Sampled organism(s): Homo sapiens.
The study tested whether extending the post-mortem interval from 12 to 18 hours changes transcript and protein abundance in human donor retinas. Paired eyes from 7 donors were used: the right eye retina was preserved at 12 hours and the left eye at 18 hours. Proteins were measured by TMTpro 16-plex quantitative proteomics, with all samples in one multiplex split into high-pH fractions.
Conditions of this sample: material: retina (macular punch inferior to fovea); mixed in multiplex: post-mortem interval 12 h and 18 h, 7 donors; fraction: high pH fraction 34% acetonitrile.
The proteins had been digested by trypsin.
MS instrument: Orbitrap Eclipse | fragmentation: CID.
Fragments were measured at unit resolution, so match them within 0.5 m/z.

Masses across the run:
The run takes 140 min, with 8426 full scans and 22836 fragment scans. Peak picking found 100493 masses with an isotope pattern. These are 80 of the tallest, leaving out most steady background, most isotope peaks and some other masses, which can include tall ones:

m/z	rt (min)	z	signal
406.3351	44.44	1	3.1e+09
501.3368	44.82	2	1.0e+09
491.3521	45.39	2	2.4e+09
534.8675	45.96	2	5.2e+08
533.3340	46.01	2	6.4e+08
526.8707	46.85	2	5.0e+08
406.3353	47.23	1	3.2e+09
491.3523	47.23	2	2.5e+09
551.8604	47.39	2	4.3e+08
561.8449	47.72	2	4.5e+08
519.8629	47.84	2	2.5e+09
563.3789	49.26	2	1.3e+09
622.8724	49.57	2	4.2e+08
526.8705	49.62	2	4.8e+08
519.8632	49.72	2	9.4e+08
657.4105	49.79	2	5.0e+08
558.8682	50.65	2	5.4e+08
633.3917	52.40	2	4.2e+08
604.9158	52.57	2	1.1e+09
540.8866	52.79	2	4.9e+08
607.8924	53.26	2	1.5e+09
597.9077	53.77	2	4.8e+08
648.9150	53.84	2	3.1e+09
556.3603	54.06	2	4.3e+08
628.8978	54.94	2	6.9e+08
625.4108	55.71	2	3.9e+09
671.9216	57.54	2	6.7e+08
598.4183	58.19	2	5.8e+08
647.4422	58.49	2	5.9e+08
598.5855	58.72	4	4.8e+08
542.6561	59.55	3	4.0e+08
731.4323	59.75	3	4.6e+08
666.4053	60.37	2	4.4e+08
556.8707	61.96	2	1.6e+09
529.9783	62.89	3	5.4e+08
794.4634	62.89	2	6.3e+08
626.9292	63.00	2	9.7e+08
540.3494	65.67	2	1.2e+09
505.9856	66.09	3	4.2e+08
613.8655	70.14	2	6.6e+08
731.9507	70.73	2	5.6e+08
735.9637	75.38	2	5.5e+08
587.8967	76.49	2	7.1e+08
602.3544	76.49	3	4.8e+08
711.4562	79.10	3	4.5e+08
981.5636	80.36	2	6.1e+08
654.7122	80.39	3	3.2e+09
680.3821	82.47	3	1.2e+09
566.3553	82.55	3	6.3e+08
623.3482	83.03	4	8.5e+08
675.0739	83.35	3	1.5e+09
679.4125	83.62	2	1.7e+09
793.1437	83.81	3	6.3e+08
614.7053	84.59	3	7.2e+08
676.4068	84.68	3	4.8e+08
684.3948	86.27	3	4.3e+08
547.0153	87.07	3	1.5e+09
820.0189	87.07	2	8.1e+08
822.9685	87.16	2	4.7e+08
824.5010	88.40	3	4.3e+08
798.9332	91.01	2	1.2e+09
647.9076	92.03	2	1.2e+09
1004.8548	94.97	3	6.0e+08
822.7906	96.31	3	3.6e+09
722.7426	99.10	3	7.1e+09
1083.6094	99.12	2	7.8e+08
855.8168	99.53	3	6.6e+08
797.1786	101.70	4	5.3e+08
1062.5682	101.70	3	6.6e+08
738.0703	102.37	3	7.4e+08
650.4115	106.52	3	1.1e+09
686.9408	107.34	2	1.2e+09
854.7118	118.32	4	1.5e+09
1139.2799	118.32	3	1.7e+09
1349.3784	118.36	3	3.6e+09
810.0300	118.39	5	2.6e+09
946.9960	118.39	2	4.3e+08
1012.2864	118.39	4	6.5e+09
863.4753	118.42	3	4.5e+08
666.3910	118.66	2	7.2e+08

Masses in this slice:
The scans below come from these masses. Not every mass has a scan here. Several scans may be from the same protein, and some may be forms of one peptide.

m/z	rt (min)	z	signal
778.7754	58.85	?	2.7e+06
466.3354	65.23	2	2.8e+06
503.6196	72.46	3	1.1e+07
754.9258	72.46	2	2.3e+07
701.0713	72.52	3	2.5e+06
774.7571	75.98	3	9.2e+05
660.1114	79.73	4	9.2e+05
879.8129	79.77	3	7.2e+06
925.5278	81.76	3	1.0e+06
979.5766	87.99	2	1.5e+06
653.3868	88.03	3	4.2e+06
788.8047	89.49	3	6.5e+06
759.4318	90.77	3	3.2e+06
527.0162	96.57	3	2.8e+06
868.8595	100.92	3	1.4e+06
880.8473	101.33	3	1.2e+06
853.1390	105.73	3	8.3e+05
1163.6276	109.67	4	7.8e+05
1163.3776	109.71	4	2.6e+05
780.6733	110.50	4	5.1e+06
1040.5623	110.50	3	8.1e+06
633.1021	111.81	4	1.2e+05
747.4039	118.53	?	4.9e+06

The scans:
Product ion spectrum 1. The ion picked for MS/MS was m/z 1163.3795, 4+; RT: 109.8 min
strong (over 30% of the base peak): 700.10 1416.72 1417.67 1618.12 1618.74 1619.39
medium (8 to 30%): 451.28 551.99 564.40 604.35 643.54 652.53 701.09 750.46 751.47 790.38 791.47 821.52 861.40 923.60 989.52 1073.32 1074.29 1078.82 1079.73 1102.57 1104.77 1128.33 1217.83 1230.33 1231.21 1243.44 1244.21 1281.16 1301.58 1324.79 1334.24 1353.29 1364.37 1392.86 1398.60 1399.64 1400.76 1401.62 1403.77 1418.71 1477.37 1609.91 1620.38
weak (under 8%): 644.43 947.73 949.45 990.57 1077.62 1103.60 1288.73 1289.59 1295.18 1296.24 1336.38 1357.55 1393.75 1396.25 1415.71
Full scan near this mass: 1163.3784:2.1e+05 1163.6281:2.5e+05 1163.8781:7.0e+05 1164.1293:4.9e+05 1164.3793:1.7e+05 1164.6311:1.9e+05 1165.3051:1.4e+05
Peak annotations: y28 2+ at 1618.12, b10 13C at 1417.67, b10 at 1416.72, y3 at 750.46, y1 at 451.28, y2 at 564.40, b4 at 790.38, b6 at 989.52, y4 at 821.52, b3 at 604.35, y3 13C at 751.47, b5 at 861.40, y21 2+ at 1281.16, b7 at 1102.57, b14 2+ at 923.60, y20 2+ at 1230.33, b6 13C at 990.57, b7 13C at 1103.60, y5 at 949.45, y7 at 1077.62
Candidate: (+304.21)-IDAWAQLNSIPGQFTGSTGVQVLTQEQLANTGAQAWIK(+304.21)
P(correct): 90%

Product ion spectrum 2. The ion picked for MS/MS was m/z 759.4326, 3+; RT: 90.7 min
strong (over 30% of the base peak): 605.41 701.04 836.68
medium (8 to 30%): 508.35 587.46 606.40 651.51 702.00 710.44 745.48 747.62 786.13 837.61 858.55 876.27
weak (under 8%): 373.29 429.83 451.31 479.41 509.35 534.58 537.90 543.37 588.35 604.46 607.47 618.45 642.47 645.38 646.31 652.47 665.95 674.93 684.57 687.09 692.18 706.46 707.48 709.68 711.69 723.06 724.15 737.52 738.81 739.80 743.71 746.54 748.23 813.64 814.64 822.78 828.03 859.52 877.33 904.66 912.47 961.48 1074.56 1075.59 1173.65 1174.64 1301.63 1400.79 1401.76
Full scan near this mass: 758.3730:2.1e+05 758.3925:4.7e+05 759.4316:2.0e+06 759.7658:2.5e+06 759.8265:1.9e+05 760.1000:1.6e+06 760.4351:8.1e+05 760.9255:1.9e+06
Peak annotations: b13 2+ at 836.68, b10 2+ at 701.04, y3 at 605.41, b8 2+ or y3-H2O at 587.46, y5-H2O at 745.48, b12 2+ at 786.13, y3 13C at 606.40, b9 2+ at 651.51, b14-H2O 2+ at 876.27, y6-H2O at 858.55, y2 at 508.35, b8 at 1173.65, y4 at 706.46, y1 at 451.31, b7 at 1074.56, b8 13C at 1174.64, b6 at 961.48, b10 at 1400.79, b9 at 1301.63, b10 13C at 1401.76, b7 13C at 1075.59, y4 13C at 707.48, y2 13C at 509.35
Candidate: (+304.21)-YSSFGDLVQVLGTPGK(+304.21)
P(correct): 99%

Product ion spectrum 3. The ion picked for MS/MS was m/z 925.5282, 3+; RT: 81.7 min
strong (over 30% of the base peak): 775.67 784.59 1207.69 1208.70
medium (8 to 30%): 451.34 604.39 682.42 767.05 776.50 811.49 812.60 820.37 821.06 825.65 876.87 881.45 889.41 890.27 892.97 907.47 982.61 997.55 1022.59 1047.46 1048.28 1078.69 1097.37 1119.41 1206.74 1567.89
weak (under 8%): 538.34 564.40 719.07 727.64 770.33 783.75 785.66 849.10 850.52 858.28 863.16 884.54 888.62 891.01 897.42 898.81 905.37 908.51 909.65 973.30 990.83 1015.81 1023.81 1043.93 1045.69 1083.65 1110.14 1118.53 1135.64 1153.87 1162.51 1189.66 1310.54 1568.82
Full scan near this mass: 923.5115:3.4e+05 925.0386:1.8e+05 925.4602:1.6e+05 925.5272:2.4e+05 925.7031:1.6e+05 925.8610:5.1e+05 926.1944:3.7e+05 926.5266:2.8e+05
Peak annotations: y9 at 1207.69, b11 2+ at 784.59, b11-H2O 2+ at 775.67, y9 13C at 1208.70, y10 2+ at 820.37, b16 2+ or y14 2+ at 1047.46, b13 2+ at 889.41, y11 2+ at 876.87, y7 at 997.55, y5 at 811.49, y1 at 451.34, y4 at 682.42, y15 2+ at 1097.37, b11 at 1567.89, y9 2+ at 604.39, b18 2+ at 1119.41, b15 2+ at 982.61, b9 at 1022.59, y5 13C at 812.60, a8 at 881.45, y2 at 538.34, b10 at 1135.64, b18-H2O 2+ at 1110.14, y13 2+ at 990.83, b11 13C at 1568.82, y9-H2O at 1189.66, b10-NH3 at 1118.53
Candidate: SYSMIVNNLLK(+304.21)PISVEGSSK(+304.21)
P(correct): 99%

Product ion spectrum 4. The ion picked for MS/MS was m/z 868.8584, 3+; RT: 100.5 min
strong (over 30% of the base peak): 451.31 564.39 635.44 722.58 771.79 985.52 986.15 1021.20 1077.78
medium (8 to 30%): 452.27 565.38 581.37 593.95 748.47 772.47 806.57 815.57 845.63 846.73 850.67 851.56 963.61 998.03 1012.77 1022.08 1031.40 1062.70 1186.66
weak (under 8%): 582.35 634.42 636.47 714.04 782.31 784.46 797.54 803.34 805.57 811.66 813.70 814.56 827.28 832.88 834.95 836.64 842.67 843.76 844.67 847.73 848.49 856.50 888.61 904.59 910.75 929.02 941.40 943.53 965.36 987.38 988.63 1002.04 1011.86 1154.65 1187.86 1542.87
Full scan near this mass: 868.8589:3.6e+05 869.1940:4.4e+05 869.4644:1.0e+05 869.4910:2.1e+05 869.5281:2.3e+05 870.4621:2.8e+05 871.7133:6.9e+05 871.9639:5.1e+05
Peak annotations: b15 2+ at 985.52, b16 2+ at 1021.20, b17 2+ at 1077.78, y2 at 564.39, y3 at 635.44, y1 at 451.31, b10 2+ at 722.58, b11 2+ at 771.79, b2 at 581.37, b12-H2O 2+ at 806.57, y16 2+ at 1012.77, y7 at 1062.70, b12 2+ at 815.57, b8 2+ at 593.95, y5-NH3 at 845.63, y2 13C at 565.38, y4 at 748.47, b8 at 1186.66, y1 13C at 452.27, y12-H2O 2+ at 814.56, y3 13C at 636.47, b2 13C at 582.35, b14 2+ at 929.02, b11 at 1542.87, b5 at 888.61, b8 13C at 1187.86
Candidate: (+304.21)-LYPPLANIQEVSINIAIK(+304.21)
P(correct): 99%

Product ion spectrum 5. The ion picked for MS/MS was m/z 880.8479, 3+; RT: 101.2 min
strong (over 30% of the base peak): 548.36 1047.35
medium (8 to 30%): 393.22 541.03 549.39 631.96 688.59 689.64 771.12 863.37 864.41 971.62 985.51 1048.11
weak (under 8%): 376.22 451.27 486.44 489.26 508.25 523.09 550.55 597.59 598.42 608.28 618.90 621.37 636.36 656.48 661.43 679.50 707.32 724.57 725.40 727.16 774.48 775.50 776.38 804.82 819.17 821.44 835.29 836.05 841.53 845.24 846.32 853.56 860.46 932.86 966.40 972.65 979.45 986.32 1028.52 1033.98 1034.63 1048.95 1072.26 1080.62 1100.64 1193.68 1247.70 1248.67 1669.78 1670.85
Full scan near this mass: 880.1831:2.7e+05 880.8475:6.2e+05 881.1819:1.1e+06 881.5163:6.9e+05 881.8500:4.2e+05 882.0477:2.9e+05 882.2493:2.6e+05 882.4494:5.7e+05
Peak annotations: b17 2+ at 1047.35, y2 at 548.36, b11-H2O 2+ at 688.59, b8 2+ at 541.03, y6 at 971.62, b12 2+ at 771.12, y2 13C at 549.39, b10-H2O 2+ at 631.96, y6 13C at 972.65, y6 2+ at 486.44, b9 at 1193.68, y8 at 1247.70, b9 2+ at 597.59, y1 at 451.27, y4 at 775.50, b13 at 1669.78, y7 at 1100.64, y10 2+ at 724.57, b2 at 489.26, y3 at 661.43, b13 13C at 1670.85, y8 13C at 1248.67, b8 at 1080.62
Candidate: (+304.21)-IAASYGNVISIFEPVNLPK(+304.21)
P(correct): 99%

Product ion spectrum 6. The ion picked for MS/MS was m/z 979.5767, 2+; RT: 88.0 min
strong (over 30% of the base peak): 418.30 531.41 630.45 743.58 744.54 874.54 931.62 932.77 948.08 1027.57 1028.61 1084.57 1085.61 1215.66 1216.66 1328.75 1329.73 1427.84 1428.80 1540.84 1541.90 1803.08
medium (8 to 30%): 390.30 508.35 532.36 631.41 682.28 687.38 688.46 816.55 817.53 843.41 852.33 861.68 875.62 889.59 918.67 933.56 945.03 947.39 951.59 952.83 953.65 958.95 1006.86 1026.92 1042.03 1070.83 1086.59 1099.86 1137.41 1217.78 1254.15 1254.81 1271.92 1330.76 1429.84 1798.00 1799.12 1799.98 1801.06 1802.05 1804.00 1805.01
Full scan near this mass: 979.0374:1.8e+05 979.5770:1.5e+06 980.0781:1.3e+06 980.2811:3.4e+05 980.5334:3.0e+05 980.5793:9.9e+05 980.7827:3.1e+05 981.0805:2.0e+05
Peak annotations: y11 at 1084.57, b3 or y5 at 630.45, b4 at 743.58, y13 at 1328.75, y11 13C at 1085.61, b5 at 874.54, y12 at 1215.66, b2 at 531.41, y14 or b12 at 1427.84, b1 at 418.30, y13 13C at 1329.73, b13 at 1541.90, y12 13C at 1216.66, y10 at 1027.57, b6 at 931.62, y15 at 1540.84, b4 13C at 744.54, b5 13C at 875.62, y6 at 687.38, b2 13C at 532.36, b10 at 1271.92, a1 at 390.30, y8 at 843.41
Candidate: (+304.21)-LIVLMGPSGVGVNELR
P(correct): 99%

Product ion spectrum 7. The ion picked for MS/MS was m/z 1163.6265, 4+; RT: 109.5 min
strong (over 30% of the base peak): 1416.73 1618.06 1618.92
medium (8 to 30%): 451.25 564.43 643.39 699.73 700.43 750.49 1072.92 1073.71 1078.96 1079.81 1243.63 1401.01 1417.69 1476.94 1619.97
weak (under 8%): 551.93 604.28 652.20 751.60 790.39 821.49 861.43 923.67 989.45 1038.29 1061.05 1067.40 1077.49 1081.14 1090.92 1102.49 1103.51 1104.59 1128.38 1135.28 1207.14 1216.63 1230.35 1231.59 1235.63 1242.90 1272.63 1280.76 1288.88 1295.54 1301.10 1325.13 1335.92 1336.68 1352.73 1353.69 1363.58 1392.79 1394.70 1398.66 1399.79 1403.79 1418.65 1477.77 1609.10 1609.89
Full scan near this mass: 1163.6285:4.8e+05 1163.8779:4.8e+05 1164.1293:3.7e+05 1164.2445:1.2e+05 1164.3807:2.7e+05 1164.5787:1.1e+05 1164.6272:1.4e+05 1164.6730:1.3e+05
Peak annotations: y28 2+ at 1618.06, b10 at 1416.73, b10 13C at 1417.69, y11 or y25 2+ at 1476.94, y3 at 750.49, y2 at 564.43, y1 at 451.25, y10 at 1363.58, b10-NH3 at 1399.79, b4 at 790.39, b6 at 989.45, b10-H2O at 1398.66, b5 at 861.43, y7 at 1077.49, y3 13C at 751.60, b8 at 1216.63, y4 at 821.49, b3 at 604.28, b7 at 1102.49, y21 2+ at 1280.76, y23 2+ at 1352.73
Candidate: (+304.21)-IDAWAQLNSIPGQFTGSTGVQVLTQEQLANTGAQAWIK(+304.21) via the M+1 peak
P(correct): 85%
Alternative assignments: other - 15%

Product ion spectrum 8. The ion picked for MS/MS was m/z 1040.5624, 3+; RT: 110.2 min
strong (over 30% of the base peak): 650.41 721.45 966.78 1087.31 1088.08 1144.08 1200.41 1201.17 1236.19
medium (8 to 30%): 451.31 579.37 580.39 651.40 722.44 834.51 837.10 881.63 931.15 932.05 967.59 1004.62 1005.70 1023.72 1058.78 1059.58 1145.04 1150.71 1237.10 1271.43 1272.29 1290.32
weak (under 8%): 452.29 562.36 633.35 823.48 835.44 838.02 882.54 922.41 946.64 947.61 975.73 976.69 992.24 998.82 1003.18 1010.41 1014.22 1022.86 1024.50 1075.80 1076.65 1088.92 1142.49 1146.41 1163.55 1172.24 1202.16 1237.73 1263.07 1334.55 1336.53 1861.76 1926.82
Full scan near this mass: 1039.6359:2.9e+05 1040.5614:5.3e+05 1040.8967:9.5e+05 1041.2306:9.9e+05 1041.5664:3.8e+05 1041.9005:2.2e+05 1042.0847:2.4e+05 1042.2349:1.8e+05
Peak annotations: b20 2+ at 1200.41, b18 2+ at 1087.31, y3 at 650.41, y4 at 721.45, b15 2+ at 966.78, b17 2+ at 1058.78, b22 2+ at 1271.43, b14 2+ at 931.15, y1 at 451.31, y2 at 579.37, b12-H2O 2+ at 837.10, b13 2+ at 881.63, y4 13C at 722.44, y3 13C at 651.40, y7 at 1004.62, y5 at 834.51, y2 13C at 580.39, y2-NH3 at 562.36, y22-H2O 2+ at 1237.73, y5 13C at 835.44, y1 13C at 452.29, y8 at 1075.80, b16-H2O 2+ at 1014.22, y3-NH3 at 633.35, y8 13C at 1076.65
Candidate: (+304.21)-YC(+57.02)TFNDDIQGTAAVALAGLLAAQK(+304.21)
P(correct): 90%

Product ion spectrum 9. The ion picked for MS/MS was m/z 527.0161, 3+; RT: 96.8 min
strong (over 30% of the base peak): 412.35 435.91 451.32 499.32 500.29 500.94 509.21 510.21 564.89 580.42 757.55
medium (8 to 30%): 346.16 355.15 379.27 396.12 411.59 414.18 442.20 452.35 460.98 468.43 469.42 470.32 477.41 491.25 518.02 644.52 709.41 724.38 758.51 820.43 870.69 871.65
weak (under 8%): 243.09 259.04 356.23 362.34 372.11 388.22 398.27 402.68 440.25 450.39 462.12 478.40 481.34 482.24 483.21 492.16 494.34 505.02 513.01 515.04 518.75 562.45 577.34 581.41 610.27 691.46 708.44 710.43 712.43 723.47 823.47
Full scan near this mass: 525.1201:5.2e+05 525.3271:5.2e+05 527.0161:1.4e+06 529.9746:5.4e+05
Peak annotations: b5 2+ at 435.91, b6 2+ at 500.29, y1 at 451.32, y2 at 580.42, b7 2+ at 564.89, b4 at 757.55, y3 at 709.41, y4 2+ at 411.59, b5 at 870.69, b4 2+ at 379.27, y3 2+ at 355.15, b3 at 644.52, y1 13C at 452.35, b4 13C at 758.51, b5 13C at 871.65, y5 2+ at 468.43, y3-H2O at 691.46, y3 13C at 710.43, y2-H2O at 562.45
Candidate: (+304.21)-ILLLLEEK(+304.21)
P(correct): 99%

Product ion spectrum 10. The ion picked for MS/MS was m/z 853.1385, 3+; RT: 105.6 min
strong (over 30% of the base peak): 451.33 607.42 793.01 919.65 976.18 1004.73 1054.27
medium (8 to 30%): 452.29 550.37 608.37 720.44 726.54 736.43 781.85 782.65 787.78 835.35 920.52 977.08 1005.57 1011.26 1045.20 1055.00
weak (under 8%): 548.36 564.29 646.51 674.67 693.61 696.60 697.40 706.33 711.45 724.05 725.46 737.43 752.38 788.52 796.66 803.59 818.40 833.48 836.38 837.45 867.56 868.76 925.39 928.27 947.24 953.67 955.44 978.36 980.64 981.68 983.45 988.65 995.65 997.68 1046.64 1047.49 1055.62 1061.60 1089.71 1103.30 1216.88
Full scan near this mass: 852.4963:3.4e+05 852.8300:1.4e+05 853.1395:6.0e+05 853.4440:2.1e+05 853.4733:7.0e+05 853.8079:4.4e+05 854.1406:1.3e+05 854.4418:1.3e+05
Peak annotations: b13 2+ at 919.65, b14 2+ at 976.18, b16 2+ at 1054.27, y3 at 607.42, y1 at 451.33, b15 2+ at 1004.73, b4 at 736.43, y2 at 550.37, y4 at 720.44, b11 2+ at 781.85, y3 13C at 608.37, y1 13C at 452.29, b16-H2O 2+ at 1045.20, y6 at 995.65, y5 at 867.56, b5 at 833.48, b4 13C at 737.43, b7 at 1061.60, b10 2+ at 725.46
Candidate: (+304.21)-C(+57.02)ASIPDIMEQLQFIGVK(+304.21)
P(correct): 99%

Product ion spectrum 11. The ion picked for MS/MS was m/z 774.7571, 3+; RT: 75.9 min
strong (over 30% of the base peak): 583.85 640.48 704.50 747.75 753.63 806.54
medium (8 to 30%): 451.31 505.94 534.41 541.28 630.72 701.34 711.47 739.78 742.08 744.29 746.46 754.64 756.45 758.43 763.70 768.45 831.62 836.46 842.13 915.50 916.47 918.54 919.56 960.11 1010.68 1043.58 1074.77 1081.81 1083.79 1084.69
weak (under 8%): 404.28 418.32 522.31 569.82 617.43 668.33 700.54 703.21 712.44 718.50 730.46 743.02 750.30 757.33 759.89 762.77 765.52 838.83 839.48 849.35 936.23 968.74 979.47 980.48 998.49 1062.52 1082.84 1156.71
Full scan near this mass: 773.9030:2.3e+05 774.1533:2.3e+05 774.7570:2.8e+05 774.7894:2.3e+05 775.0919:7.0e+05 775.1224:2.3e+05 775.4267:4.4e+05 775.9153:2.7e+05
Peak annotations: b10 2+ at 704.50, y5 at 640.48, y7 at 915.50, y12 2+ at 746.46, b14 2+ at 960.11, b11 2+ at 768.45, b12 2+ at 842.13, b6 at 918.54, y4 at 541.28, b15 2+ at 1010.68, b16 2+ at 1074.77, b4-NH3 at 701.34, b5 at 831.62, y7 13C at 916.47, b4 at 718.50, y3 at 404.28, y8 at 1062.52, b4-H2O at 700.54, b1 at 418.32, b3 at 617.43
Candidate: (+304.21)-LAQTLSTQLFQM(+15.99)VHTQR
P(correct): 99%

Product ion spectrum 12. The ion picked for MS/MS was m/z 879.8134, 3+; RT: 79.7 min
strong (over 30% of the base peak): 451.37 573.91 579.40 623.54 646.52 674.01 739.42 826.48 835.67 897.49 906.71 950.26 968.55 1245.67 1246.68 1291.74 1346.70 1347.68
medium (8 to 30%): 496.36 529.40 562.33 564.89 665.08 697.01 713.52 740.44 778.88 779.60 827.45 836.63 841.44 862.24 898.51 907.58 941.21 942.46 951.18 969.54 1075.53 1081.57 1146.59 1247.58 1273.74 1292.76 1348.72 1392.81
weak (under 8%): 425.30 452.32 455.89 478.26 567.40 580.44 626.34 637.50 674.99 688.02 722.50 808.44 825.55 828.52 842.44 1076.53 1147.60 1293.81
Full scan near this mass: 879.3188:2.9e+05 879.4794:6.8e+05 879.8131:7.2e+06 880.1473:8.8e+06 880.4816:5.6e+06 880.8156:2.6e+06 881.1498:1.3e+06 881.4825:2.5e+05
Peak annotations: b10 2+ at 674.01, b15 2+ at 906.71, b9 at 1245.67, y4 at 826.48, b13 2+ at 835.67, b10 at 1346.70, y3 at 739.42, y5 at 897.49, b16 2+ at 950.26, y2 at 579.40, b9 13C at 1246.68, b10 13C at 1347.68, b9 2+ at 623.54, y9 at 1291.74, y9 2+ at 646.52, y1 at 451.37, y6 at 968.55, y4 13C at 827.45, y9 13C at 1292.76, b12 2+ at 778.88, y10 2+ at 697.01, y3 13C at 740.44, b14-H2O 2+ at 862.24, y5 13C at 898.51, b8 at 1146.59, b5 at 841.44, b7 at 1075.53, b11-H2O 2+ or b4 at 713.52, b10-H2O 2+ at 665.08, y10 at 1392.81, y2-NH3 at 562.33, b16-H2O 2+ at 941.21, y6 13C at 969.54, y7 at 1081.57, y9-H2O at 1273.74, y4-H2O at 808.44, y2 13C at 580.44, b5 13C at 842.44, b7 13C at 1076.53, y1 13C at 452.32, y9-H2O 2+ at 637.50, y10-H2O 2+ at 688.02, b3 at 626.34, b8 13C at 1147.60
Candidate: (+304.21)-SSFSQSFAVTPILAASC(+57.02)QK(+304.21)
P(correct): 99%

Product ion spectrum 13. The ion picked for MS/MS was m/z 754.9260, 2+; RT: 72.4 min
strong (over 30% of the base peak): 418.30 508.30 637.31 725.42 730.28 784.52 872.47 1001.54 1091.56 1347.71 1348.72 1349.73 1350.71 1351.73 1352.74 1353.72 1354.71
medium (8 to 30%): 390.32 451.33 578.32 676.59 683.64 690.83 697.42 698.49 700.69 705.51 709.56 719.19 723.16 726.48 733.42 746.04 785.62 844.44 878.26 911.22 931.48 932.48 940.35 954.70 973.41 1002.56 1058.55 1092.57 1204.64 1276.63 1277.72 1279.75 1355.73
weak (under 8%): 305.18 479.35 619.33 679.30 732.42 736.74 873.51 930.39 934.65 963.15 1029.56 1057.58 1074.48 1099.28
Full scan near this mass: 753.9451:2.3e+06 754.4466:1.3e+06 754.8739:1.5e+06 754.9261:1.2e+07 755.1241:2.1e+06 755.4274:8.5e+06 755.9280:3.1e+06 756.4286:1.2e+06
Peak annotations: y6 at 1091.56, y2 at 508.30, b5 at 1001.54, b1 at 418.30, b3 at 725.42, y4 at 784.52, y3 at 637.31, b4 at 872.47, y5 at 931.48, b2 at 578.32, y6 13C at 1092.57, y1 at 451.33, precursor-H2O 2+ at 746.04, a3 at 697.42, a1 at 390.32, b6 at 1058.55, b5 13C at 1002.56, y5 13C at 932.48, y4 13C at 785.62, a4 at 844.44, b3 13C at 726.48, b4 13C at 873.51, y6-NH3 at 1074.48, y3-H2O at 619.33
Candidate: (+304.21)-LC(+57.02)FFEGK(+304.21)
P(correct): 99%

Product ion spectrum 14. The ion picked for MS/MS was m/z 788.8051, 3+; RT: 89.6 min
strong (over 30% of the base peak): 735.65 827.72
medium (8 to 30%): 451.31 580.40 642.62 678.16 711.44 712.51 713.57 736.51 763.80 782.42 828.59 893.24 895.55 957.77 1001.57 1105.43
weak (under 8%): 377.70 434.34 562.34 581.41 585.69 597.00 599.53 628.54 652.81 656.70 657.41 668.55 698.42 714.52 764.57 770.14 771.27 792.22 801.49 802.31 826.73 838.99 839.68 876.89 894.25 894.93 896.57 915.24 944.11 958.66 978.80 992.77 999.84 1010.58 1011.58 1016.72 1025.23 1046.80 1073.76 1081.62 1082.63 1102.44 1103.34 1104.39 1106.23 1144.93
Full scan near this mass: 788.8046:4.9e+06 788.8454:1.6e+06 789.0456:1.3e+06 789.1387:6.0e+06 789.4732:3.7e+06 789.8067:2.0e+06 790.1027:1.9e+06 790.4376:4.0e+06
Peak annotations: b11 2+ at 735.65, b13 2+ at 827.72, b15 2+ at 957.77, y3 at 711.44, b14 2+ at 893.24, y2 at 580.40, b10 2+ at 678.16, y1 at 451.31, y5 at 895.55, b9 2+ at 642.62, y4 at 782.42, y3 13C at 712.51, y6 at 1010.58, y7 at 1081.62, y2 13C at 581.41, y5 13C at 896.57, b6 at 1016.72, y1-NH3 at 434.34, y2-H2O at 562.34, b7 at 1073.76, b3 at 657.41, y6 13C at 1011.58, y7 13C at 1082.63
Candidate: (+304.21)-RPVVLFGPIADIAMEK(+304.21)
P(correct): 99%

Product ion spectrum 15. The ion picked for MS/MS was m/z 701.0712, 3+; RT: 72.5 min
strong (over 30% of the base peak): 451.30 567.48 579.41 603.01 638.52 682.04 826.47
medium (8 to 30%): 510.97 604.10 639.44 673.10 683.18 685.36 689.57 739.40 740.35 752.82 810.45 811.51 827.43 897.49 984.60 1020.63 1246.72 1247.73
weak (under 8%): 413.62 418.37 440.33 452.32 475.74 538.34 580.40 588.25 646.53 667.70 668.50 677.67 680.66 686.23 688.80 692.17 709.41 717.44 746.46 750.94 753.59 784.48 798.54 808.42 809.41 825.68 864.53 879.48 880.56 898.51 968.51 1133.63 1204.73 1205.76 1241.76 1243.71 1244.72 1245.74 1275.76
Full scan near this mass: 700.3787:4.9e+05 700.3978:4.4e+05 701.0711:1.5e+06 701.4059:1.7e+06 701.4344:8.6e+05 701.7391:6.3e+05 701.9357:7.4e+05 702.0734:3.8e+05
Compared with scan 12, the neutral mass is about 536.23 Da lighter. Shared peaks include scan 12's y1, y2, y3, y4, y5, y6 and y9 2+. Moved by the same mass, divided by the ion's charge: scan 12's b9 to 709.41 (b4 here), b10 to 810.45 (b5 here), b12 2+ to 510.97 (b7 2+ here), b13 2+ to 567.48 (b8 2+ here), b15 2+ to 638.52 (b10 2+ here).
Peak annotations: b10 2+ at 638.52, b9 2+ at 603.01, b11 2+ at 682.04, y1 at 451.30, y2 at 579.41, b8 2+ at 567.48, y4 at 826.47, y3 at 739.40, b5 at 810.45, b11-H2O 2+ at 673.10, y5 at 897.49, b7 2+ at 510.97, a10 at 1247.73, y3 13C at 740.35, y4 13C at 827.43, b7 at 1020.63, b5 13C at 811.51, b12-H2O 2+ at 752.82, b4 at 709.41, y1 13C at 452.32, y9 2+ at 646.53, y4-NH3 at 809.41, y2 13C at 580.40, y6 at 968.51, y4-H2O at 808.42, b9 at 1204.73, y5 13C at 898.51, y11 2+ at 746.46, b10 at 1275.76, b8 at 1133.63, b9 13C at 1205.76
Candidate: (+304.21)-SFAVTPILAASC(+57.02)QK(+304.21)
P(correct): 99%

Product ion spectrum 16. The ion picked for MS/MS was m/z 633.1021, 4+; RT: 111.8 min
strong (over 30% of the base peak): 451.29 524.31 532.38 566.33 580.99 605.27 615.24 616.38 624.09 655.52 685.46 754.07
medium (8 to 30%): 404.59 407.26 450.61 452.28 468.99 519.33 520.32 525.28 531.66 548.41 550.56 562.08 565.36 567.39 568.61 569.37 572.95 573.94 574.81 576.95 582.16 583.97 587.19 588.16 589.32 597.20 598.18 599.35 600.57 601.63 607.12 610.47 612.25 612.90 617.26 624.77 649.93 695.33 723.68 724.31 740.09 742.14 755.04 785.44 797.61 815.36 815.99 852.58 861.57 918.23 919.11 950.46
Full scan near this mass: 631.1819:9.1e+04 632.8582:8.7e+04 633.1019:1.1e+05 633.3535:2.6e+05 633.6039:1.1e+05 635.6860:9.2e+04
Peak annotations: y2 at 566.33, y1 at 451.29, b8 2+ at 580.99, b11 2+ at 754.07, y9 2+ at 685.46, b14 2+ at 918.23, y3 at 695.33, y2 13C at 567.39, b13 2+ at 861.57, b12 2+ at 797.61, y8 2+ at 649.93, y1 13C at 452.28, b3 at 587.19, y10 2+ at 742.14, y11 2+ at 815.36
Candidate: (+304.21)-NPALEAFLAQFSQLEDK(+304.21)
P(correct): 99%

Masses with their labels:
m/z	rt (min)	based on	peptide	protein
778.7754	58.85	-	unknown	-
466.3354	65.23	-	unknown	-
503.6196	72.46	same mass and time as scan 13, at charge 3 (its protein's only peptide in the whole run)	(+304.21)-LC(+57.02)FFEGK(+304.21)	MAP4 (rests on one peptide)
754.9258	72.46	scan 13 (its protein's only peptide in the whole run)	(+304.21)-LC(+57.02)FFEGK(+304.21)	MAP4 (rests on one peptide)
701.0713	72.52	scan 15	(+304.21)-SFAVTPILAASC(+57.02)QK(+304.21)	ARR3
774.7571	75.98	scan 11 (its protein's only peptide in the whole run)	(+304.21)-LAQTLSTQLFQM(+15.99)VHTQR	ARFIP1 (rests on one peptide)
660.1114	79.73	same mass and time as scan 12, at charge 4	(+304.21)-SSFSQSFAVTPILAASC(+57.02)QK(+304.21)	ARR3
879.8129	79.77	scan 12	(+304.21)-SSFSQSFAVTPILAASC(+57.02)QK(+304.21)	ARR3
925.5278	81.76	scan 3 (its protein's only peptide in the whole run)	SYSMIVNNLLK(+304.21)PISVEGSSK(+304.21)	CACYBP (rests on one peptide)
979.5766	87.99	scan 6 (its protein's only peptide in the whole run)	(+304.21)-LIVLMGPSGVGVNELR	MPP4 (rests on one peptide)
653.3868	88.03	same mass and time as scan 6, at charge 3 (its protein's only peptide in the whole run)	(+304.21)-LIVLMGPSGVGVNELR	MPP4 (rests on one peptide)
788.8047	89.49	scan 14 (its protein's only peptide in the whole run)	(+304.21)-RPVVLFGPIADIAMEK(+304.21)	TJP2 (rests on one peptide)
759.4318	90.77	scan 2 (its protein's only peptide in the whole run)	(+304.21)-YSSFGDLVQVLGTPGK(+304.21)	NHLRC3 (rests on one peptide)
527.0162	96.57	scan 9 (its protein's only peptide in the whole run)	(+304.21)-ILLLLEEK(+304.21)	AKAP13 (rests on one peptide)
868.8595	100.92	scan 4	(+304.21)-LYPPLANIQEVSINIAIK(+304.21)	ME2
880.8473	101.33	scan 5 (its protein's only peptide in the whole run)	(+304.21)-IAASYGNVISIFEPVNLPK(+304.21)	DMXL1 (rests on one peptide)
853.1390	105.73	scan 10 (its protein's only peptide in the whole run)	(+304.21)-C(+57.02)ASIPDIMEQLQFIGVK(+304.21)	MOXD1 (rests on one peptide)
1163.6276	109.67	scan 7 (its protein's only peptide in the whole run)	(+304.21)-IDAWAQLNSIPGQFTGSTGVQVLTQEQLANTGAQAWIK(+304.21) via the M+1 peak	SON (rests on one peptide)
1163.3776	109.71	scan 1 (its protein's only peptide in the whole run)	(+304.21)-IDAWAQLNSIPGQFTGSTGVQVLTQEQLANTGAQAWIK(+304.21)	SON (rests on one peptide)
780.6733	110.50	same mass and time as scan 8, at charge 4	(+304.21)-YC(+57.02)TFNDDIQGTAAVALAGLLAAQK(+304.21)	ME2
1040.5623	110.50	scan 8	(+304.21)-YC(+57.02)TFNDDIQGTAAVALAGLLAAQK(+304.21)	ME2
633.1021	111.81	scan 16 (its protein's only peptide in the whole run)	(+304.21)-NPALEAFLAQFSQLEDK(+304.21)	TOR1AIP2 (rests on one peptide)
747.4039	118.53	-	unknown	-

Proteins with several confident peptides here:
- Scans 4 and 8: 2 peptides of NAD-dependent malic enzyme, mitochondrial (ME2, P23368). These scans cover residues 273-296 and 512-529 of its 584 residues.
- Scans 12 and 15: 2 peptides of Arrestin-C (ARR3, P36575). These scans cover residues 263-281 of its 388 residues.